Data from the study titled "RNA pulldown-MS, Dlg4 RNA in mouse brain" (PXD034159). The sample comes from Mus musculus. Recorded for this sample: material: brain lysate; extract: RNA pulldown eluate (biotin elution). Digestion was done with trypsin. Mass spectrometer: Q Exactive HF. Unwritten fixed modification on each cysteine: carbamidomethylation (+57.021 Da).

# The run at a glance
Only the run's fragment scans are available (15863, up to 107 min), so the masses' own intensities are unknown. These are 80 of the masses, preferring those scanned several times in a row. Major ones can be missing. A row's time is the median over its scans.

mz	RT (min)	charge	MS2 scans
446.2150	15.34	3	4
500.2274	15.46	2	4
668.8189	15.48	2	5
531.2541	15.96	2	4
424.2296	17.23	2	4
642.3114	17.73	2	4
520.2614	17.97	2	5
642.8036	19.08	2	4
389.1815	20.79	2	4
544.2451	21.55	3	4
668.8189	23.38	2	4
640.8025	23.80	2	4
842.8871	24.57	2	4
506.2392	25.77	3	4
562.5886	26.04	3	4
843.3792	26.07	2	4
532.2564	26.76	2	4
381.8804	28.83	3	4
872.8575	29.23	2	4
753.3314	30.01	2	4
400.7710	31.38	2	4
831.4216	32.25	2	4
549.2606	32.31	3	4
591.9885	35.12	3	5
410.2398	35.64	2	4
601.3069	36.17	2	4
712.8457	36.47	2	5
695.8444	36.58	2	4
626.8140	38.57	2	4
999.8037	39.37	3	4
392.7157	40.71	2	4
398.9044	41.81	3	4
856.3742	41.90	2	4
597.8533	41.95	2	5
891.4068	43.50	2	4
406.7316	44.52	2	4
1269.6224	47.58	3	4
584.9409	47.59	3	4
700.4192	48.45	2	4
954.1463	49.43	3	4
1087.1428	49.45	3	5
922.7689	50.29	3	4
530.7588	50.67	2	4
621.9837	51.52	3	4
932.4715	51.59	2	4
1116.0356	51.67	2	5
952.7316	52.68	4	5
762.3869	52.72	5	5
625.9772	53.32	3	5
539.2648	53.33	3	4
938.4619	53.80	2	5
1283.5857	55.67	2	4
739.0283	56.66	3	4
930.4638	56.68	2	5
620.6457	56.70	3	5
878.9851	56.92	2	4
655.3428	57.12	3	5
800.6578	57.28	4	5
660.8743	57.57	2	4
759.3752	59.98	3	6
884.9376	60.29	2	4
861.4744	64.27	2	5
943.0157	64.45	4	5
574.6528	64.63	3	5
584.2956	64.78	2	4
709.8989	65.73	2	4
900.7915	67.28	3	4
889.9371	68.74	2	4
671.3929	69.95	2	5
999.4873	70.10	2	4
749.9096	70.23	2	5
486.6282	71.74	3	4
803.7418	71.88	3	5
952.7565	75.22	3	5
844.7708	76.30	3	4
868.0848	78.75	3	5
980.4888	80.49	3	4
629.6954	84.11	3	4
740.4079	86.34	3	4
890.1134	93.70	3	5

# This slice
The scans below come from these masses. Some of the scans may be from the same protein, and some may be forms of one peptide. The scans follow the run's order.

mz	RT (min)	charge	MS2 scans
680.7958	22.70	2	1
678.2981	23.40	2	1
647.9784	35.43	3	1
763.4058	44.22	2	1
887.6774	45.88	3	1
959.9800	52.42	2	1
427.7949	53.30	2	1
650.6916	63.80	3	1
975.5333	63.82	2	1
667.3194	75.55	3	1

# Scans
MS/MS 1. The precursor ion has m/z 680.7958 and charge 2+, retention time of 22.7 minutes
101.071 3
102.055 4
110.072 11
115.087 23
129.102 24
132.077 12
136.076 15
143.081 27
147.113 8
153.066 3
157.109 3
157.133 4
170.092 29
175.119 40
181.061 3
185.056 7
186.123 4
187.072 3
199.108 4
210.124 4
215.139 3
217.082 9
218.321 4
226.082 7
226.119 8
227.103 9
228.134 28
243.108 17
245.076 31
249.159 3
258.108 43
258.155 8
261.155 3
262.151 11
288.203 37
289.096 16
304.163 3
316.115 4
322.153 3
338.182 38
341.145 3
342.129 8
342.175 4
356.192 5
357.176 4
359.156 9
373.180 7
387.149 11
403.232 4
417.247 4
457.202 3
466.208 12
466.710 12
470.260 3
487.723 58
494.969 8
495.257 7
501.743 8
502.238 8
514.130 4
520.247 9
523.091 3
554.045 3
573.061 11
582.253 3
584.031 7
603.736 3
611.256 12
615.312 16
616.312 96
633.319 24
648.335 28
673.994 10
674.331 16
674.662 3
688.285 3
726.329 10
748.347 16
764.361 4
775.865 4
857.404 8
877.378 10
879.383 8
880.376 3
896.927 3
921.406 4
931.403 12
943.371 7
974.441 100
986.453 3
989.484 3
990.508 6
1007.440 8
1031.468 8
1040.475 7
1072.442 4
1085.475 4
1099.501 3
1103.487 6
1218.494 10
Plausible peptides: {"AADEPEDSELER": "99%"}
Protein: Serine/threonine-protein kinase LMTK3 (Lmtk3, Q5XJV6)
What each peak is:
175.12 → y1
304.16 → y2
417.25 → y3
633.32 → y5
748.35 → y6
877.38 → y7
974.44 → y8
487.72 → y8++
1103.49 → y9
1218.49 → y10
143.08 → b2
258.11 → b3
387.15 → b4
157.11 → y1-H2O
615.31 → y5-H2O
1085.48 → y9-H2O
115.09 → a2
359.16 → a4
316.12 → internal-ADE
342.13 → internal-DEP
102.06 → imm(E)

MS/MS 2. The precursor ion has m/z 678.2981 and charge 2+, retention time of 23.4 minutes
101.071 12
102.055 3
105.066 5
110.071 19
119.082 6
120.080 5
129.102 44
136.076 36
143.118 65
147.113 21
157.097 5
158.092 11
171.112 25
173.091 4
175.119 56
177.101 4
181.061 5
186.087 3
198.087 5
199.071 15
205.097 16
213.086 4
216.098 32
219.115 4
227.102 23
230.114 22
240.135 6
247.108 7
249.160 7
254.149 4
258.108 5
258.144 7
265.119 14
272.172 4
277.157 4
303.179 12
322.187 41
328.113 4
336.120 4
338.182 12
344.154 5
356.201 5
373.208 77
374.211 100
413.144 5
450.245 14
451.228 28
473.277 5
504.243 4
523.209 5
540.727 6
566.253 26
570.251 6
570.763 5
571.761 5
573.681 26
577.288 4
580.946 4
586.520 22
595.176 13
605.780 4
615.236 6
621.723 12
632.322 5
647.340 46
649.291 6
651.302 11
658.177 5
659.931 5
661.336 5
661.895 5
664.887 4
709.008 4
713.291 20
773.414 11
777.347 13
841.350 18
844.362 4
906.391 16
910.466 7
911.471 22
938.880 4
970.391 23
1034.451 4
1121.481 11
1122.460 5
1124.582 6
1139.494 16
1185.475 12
Plausible peptides: {"GISQEQM(ox)N(deam)EFR": "99%"}
Protein: Alpha-actinin-1 (Actn1, Q7TPR4)
What each peak is:
175.12 → y1
322.19 → y2
451.23 → y3
566.25 → y4
713.29 → y5
841.35 → y6
970.39 → y7
1185.48 → y9
171.11 → b2
258.14 → b3
158.09 → y1-NH3
649.29 → y5-CH4SO
777.35 → y6-CH4SO
906.39 → y7-CH4SO
1034.45 → y8-CH4SO
540.73 → y8-H2O++
1121.48 → y9-CH4SO
240.14 → b3-H2O
143.12 → a2
101.07 → imm(Q)
102.06 → imm(E)
120.08 → imm(F)

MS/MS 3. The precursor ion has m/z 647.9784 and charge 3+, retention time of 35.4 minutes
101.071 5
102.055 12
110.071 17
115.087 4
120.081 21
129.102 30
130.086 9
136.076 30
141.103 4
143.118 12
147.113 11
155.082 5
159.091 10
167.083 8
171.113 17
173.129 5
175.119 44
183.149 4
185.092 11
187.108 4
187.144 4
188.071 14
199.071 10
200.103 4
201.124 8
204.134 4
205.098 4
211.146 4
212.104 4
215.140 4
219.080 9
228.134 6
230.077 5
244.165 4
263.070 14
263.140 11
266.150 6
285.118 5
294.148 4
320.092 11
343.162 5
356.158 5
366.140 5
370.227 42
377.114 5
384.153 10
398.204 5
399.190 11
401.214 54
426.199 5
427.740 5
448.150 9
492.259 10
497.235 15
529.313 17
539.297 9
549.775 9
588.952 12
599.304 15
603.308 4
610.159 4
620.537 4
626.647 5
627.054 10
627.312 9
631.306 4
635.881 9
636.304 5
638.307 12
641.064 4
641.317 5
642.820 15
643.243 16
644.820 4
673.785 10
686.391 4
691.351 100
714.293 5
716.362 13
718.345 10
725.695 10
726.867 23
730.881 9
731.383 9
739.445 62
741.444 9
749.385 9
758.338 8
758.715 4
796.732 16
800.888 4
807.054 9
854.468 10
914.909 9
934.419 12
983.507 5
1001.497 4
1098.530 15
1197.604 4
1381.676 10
Plausible peptides: {"LGGDM(ox)APSVDEDPLKPER": "99%"}
Protein: Serine/threonine-protein kinase LMTK3 (Lmtk3, Q5XJV6)
What each peak is:
175.12 → y1
401.21 → y3
529.31 → y4
739.45 → y6
370.23 → y6++
854.47 → y7
427.74 → y7++
983.51 → y8
492.26 → y8++
1098.53 → y9
549.78 → y9++
1197.60 → y10
599.30 → y10++
642.82 → y11++
1381.68 → y12
691.35 → y12++
726.87 → y13++
914.91 → y17++
171.11 → b2
228.13 → b3
343.16 → b4
718.35 → y13-NH3++
426.20 → b5-CH4SO
497.24 → b6-CH4SO
143.12 → a2
626.65 → prec-CH4SO+++
167.08 → internal-PS-H2O
183.15 → internal-PL-CO
185.09 → internal-PS
187.11 → internal-SV
211.15 → internal-PL
219.08 → internal-M(ox)A
230.08 → internal-GGD
263.07 → internal-DM(ox)
320.09 → internal-GDM(ox)
377.11 → internal-GGDM(ox)
399.19 → internal-PSVD
102.06 → imm(E)

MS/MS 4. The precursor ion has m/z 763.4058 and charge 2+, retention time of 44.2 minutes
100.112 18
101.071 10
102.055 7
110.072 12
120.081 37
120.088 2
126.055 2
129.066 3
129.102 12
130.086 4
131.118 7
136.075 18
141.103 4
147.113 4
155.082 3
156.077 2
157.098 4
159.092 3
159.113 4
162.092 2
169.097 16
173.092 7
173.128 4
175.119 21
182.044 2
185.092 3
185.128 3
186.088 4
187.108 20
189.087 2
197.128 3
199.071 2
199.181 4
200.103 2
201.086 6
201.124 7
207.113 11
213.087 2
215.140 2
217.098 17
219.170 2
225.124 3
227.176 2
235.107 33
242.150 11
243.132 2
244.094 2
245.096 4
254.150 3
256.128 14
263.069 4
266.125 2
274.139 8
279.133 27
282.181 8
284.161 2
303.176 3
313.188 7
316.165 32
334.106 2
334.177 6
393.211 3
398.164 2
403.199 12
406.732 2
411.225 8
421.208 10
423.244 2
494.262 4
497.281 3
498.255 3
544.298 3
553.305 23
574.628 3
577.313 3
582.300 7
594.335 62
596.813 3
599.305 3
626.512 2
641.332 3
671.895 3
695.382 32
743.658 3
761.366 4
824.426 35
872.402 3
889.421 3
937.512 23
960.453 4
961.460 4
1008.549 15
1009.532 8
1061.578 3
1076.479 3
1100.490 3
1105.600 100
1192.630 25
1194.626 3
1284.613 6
Plausible peptides: {"FSVSPALETPGPPAR": "99%"}
Protein: Serine/threonine-protein kinase LMTK3 (Lmtk3, Q5XJV6)
What each peak is:
175.12 → y1
497.28 → y5
594.34 → y6
695.38 → y7
824.43 → y8
937.51 → y9
1008.55 → y10
1105.60 → y11
553.31 → y11++
1192.63 → y12
235.11 → b2
334.18 → b3
421.21 → b4
577.31 → y6-NH3
544.30 → y11-H2O++
217.10 → b2-H2O
316.17 → b3-H2O
403.20 → b4-H2O
207.11 → a2
393.21 → a4
141.10 → internal-PA-CO
155.08 → internal-PG
157.10 → internal-SP-CO
159.11 → internal-SV-CO
169.10 → internal-PA
185.09 → internal-SP
185.13 → internal-AL
187.11 → internal-SV
215.14 → internal-LE-CO
225.12 → internal-LE-H2O
243.13 → internal-LE
256.13 → internal-SPA
274.14 → internal-SVS
282.18 → internal-PAL
284.16 → internal-VSP
411.23 → internal-PALE
102.06 → imm(E)
120.08 → imm(F)

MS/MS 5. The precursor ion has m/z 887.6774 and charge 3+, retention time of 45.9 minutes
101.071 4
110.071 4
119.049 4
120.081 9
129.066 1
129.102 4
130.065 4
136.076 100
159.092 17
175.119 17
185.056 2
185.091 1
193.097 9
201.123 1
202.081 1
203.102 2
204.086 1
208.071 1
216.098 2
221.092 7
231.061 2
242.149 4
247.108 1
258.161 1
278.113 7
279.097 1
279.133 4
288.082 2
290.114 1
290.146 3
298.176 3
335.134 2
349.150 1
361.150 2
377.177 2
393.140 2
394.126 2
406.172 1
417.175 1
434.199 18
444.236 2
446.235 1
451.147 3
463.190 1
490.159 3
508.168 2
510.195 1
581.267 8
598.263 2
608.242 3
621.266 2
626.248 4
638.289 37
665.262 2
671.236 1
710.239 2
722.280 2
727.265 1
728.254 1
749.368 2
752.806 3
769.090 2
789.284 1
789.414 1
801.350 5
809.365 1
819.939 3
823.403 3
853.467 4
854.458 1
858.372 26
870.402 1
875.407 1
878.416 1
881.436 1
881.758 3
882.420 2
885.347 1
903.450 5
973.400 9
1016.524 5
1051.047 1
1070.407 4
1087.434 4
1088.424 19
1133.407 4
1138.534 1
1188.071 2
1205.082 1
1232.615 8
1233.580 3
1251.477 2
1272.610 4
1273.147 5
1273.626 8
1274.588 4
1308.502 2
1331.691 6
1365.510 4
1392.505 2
Plausible peptides: {"GAYGGGYGGYDDYGGYN(deam)DGYGFGSDR": "95%"}
Protein: Heterogeneous nuclear ribonucleoprotein H2 (Hnrnph2, P70333)
What each peak is:
175.12 → y1
290.15 → y2
377.18 → y3
434.20 → y4
581.27 → y5
638.29 → y6
801.35 → y7
858.37 → y8
973.40 → y9
1088.42 → y10
1251.48 → y11
1308.50 → y12
1365.51 → y13
129.07 → b2
349.15 → b4
406.17 → b5
463.19 → b6
626.25 → b7
1133.41 → b12
417.18 → y4-NH3
621.27 → y6-NH3
1070.41 → y10-H2O
608.24 → b7-H2O
665.26 → b8-H2O
722.28 → b9-H2O
885.35 → b10-H2O
1392.51 → b15-H2O
101.07 → a2
598.26 → a7
193.10 → internal-YG-CO
221.09 → internal-YG
231.06 → internal-DD
278.11 → internal-YGG
279.10 → internal-YD
288.08 → internal-N(deam)DG
335.13 → internal-YGGG
393.14 → internal-GGYD
394.13 → internal-YDD
451.15 → internal-GYDD
120.08 → imm(F)
136.08 → imm(Y)

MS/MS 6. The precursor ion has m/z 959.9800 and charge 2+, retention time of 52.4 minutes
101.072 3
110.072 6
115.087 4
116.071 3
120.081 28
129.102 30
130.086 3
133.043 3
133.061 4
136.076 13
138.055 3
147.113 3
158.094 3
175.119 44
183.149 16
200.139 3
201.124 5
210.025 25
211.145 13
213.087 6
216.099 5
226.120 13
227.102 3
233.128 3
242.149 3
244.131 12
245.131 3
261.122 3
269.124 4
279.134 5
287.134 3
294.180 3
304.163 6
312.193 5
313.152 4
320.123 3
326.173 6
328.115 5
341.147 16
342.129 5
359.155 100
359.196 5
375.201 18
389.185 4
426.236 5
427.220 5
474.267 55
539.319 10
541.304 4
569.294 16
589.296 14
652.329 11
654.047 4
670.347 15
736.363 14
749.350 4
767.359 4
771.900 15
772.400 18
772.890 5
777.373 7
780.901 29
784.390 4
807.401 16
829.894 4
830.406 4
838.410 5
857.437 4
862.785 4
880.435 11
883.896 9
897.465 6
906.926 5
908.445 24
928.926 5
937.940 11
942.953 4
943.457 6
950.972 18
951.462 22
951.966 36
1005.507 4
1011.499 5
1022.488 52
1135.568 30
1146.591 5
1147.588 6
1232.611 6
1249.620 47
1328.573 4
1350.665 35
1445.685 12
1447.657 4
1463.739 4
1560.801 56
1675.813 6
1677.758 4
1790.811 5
Plausible peptides: {"KDDPLTNLNTAFDVAER": "99%"}
Protein: Alpha-actinin-1 (Actn1, Q7TPR4)
What each peak is:
175.12 → y1
304.16 → y2
375.20 → y3
474.27 → y4
589.30 → y5
736.36 → y6
807.40 → y7
908.45 → y8
1022.49 → y9
1135.57 → y10
1249.62 → y11
1350.67 → y12
1463.74 → y13
1560.80 → y14
780.90 → y14++
1675.81 → y15
838.41 → y15++
244.13 → b2
359.16 → b3
569.29 → b5
670.35 → b6
784.39 → b7
897.47 → b8
1011.50 → b9
1445.69 → b13
772.89 → b14++
158.09 → y1-NH3
287.13 → y2-NH3
1232.61 → y11-NH3
771.90 → y14-H2O++
772.40 → y14-NH3++
829.89 → y15-NH3++
226.12 → b2-H2O
227.10 → b2-NH3
341.15 → b3-H2O
342.13 → b3-NH3
652.33 → b6-H2O
767.36 → b7-NH3
880.44 → b8-NH3
950.97 → prec-H2O++
951.46 → prec-NH3++
183.15 → internal-PL-CO
211.15 → internal-PL
213.09 → internal-DP
216.10 → internal-TN
294.18 → internal-PLT-H2O
312.19 → internal-PLT
326.17 → internal-DPL
328.12 → internal-DDP
426.24 → internal-PLTN
427.22 → internal-DPLT
539.32 → internal-PLTNL
120.08 → imm(F)
951.97 → prec-NH3++ M+1

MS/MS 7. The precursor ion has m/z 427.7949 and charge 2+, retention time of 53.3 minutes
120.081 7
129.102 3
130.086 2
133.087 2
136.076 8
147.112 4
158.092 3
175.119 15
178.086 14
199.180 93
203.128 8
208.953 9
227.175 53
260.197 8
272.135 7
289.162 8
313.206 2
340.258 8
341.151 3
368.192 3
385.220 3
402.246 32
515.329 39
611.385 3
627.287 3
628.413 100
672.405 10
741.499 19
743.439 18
Plausible peptides: {"LLLLLNR": "98%"}
Protein: NCK-interacting protein with SH3 domain (Nckipsd, Q9ESJ4) (or a close relative)
What each peak is:
175.12 → y1
289.16 → y2
402.25 → y3
515.33 → y4
628.41 → y5
741.50 → y6
227.18 → b2
340.26 → b3
158.09 → y1-NH3
272.14 → y2-NH3
385.22 → y3-NH3
611.39 → y5-NH3
199.18 → a2

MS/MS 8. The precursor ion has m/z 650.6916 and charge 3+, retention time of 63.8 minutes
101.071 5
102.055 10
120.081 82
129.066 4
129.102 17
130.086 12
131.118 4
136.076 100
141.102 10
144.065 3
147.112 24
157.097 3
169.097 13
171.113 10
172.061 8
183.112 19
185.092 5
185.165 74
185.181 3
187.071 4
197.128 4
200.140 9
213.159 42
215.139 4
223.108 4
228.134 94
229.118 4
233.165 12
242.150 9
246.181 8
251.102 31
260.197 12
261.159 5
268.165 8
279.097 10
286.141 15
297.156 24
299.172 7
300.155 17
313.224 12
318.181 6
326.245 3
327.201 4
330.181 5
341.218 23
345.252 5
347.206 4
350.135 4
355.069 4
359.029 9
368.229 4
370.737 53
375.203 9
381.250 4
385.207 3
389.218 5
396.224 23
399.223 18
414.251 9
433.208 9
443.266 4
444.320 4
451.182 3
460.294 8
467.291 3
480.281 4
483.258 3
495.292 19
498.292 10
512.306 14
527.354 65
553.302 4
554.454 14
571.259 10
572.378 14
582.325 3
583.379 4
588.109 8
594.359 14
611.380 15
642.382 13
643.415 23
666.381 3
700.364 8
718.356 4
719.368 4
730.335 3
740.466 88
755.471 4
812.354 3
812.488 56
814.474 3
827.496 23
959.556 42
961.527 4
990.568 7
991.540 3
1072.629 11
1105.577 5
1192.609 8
Plausible peptides: {"VILGEVFSDYSPAQVVVK": "99%"}
Protein: Serine/threonine-protein kinase LMTK3 (Lmtk3, Q5XJV6)
What each peak is:
147.11 → y1
246.18 → y2
345.25 → y3
444.32 → y4
572.38 → y5
643.42 → y6
740.47 → y7
370.74 → y7++
827.50 → y8
414.25 → y8++
990.57 → y9
1105.58 → y10
553.30 → y10++
1192.61 → y11
213.16 → b2
326.25 → b3
512.31 → b5
611.38 → b6
129.10 → y1-H2O
130.09 → y1-NH3
185.17 → a2
583.38 → a6
141.10 → internal-PA-CO
157.10 → internal-SP-CO
169.10 → internal-PA
171.11 → internal-LG
185.09 → internal-SP
187.07 → internal-GE
223.11 → internal-YS-CO
229.12 → internal-EV
251.10 → internal-YS
279.10 → internal-DY
286.14 → internal-GEV
297.16 → internal-PAQ
299.17 → internal-AQV
300.16 → internal-LGE
327.20 → internal-QVV
350.14 → internal-FSD
396.22 → internal-PAQV
399.22 → internal-LGEV
433.21 → internal-GEVF
495.29 → internal-PAQVV
594.36 → internal-PAQVVV
101.07 → imm(Q)
102.06 → imm(E)
120.08 → imm(F)
136.08 → imm(Y)
Likely interfering peptide: GAVLFGLDPAVIK, charge 2, m/z 650.39; its peaks: b2 129.07, b3 228.13, y2 260.20, b4 341.22, y5 527.35, y6 642.38, y7 755.47, y8 812.49, y9 959.56

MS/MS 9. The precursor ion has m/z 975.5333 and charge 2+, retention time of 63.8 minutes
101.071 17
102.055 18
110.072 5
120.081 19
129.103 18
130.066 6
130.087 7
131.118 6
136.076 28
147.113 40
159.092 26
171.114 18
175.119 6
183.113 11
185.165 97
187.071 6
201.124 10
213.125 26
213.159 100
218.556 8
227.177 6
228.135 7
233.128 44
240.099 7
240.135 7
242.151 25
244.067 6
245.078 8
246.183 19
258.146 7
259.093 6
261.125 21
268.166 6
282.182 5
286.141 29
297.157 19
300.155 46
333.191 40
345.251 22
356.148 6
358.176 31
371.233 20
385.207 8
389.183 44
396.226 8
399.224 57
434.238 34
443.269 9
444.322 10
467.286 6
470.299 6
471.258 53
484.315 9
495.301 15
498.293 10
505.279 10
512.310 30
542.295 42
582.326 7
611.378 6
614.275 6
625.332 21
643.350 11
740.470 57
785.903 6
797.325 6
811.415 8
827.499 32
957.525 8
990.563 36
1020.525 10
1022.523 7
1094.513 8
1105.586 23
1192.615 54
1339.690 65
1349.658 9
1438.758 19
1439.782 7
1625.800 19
The same neutral mass as scan 8, at another charge and at about the same time. The peaks in common include that scan's y2, y3, y4, y7, y8, y9, y10 and y11.
Plausible peptides: {"VILGEVFSDYSPAQVVVK": "99%"}
Protein: Serine/threonine-protein kinase LMTK3 (Lmtk3, Q5XJV6)
What each peak is:
147.11 → y1
246.18 → y2
345.25 → y3
444.32 → y4
740.47 → y7
827.50 → y8
990.56 → y9
1105.59 → y10
1192.62 → y11
1339.69 → y12
1438.76 → y13
213.16 → b2
512.31 → b5
611.38 → b6
129.10 → y1-H2O
130.09 → y1-NH3
185.17 → a2
484.32 → a5
171.11 → internal-LG
187.07 → internal-GE
227.18 → internal-IL
228.14 → internal-QV
286.14 → internal-GEV
297.16 → internal-PAQ
300.16 → internal-LGE
396.23 → internal-PAQV
399.22 → internal-LGEV
101.07 → imm(Q)
102.06 → imm(E)
120.08 → imm(F)
136.08 → imm(Y)

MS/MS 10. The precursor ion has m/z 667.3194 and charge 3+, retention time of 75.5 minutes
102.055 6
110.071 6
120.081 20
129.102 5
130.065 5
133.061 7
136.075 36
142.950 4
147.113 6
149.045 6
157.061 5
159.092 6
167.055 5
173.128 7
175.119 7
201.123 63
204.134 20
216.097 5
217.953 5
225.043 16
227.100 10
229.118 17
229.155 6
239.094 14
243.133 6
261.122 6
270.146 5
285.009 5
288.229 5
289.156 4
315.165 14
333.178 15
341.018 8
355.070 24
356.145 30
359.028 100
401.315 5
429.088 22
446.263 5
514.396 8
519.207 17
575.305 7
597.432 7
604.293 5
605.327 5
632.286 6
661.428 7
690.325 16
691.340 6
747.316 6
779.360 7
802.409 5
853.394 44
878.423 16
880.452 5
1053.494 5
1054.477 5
Plausible peptides: {"DLPEEYLSSIYDEIEGK": "99%"}
Protein: Brefeldin A-inhibited guanine nucleotide-exchange protein 2 (Arfgef2, A2A5R2)
What each peak is:
147.11 → y1
204.13 → y2
333.18 → y3
446.26 → y4
575.31 → y5
690.33 → y6
853.39 → y7
1053.49 → y9
229.12 → b2
747.32 → b6
129.10 → y1-H2O
315.17 → y3-H2O
201.12 → a2
356.15 → internal-PEE
519.21 → internal-PEEY
102.06 → imm(E)
136.08 → imm(Y)

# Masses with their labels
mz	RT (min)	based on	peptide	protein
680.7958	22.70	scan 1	AADEPEDSELER	Lmtk3
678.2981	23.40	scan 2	GISQEQM(ox)N(deam)EFR	Actn1
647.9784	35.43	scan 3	LGGDM(ox)APSVDEDPLKPER	Lmtk3
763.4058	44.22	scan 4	FSVSPALETPGPPAR	Lmtk3
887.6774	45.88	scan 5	GAYGGGYGGYDDYGGYN(deam)DGYGFGSDR	Hnrnph2
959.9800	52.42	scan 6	KDDPLTNLNTAFDVAER	Actn1
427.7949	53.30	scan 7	LLLLLNR	Nckipsd (or a close relative)
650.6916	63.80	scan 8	VILGEVFSDYSPAQVVVK	Lmtk3
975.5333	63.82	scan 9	VILGEVFSDYSPAQVVVK	Lmtk3
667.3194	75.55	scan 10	DLPEEYLSSIYDEIEGK	Arfgef2

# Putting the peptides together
- Scans 1, 3, 4, 8 and 9: 4 peptides of Serine/threonine-protein kinase LMTK3 (Lmtk3, Q5XJV6). These scans cover residues 147-164, 1156-1173, 1299-1310 and 1398-1412 of its 1424 residues.
- Scans 2 and 6: 2 peptides of Alpha-actinin-1 (Actn1, Q7TPR4). These scans cover residues 198-214 and 742-752 of its 892 residues.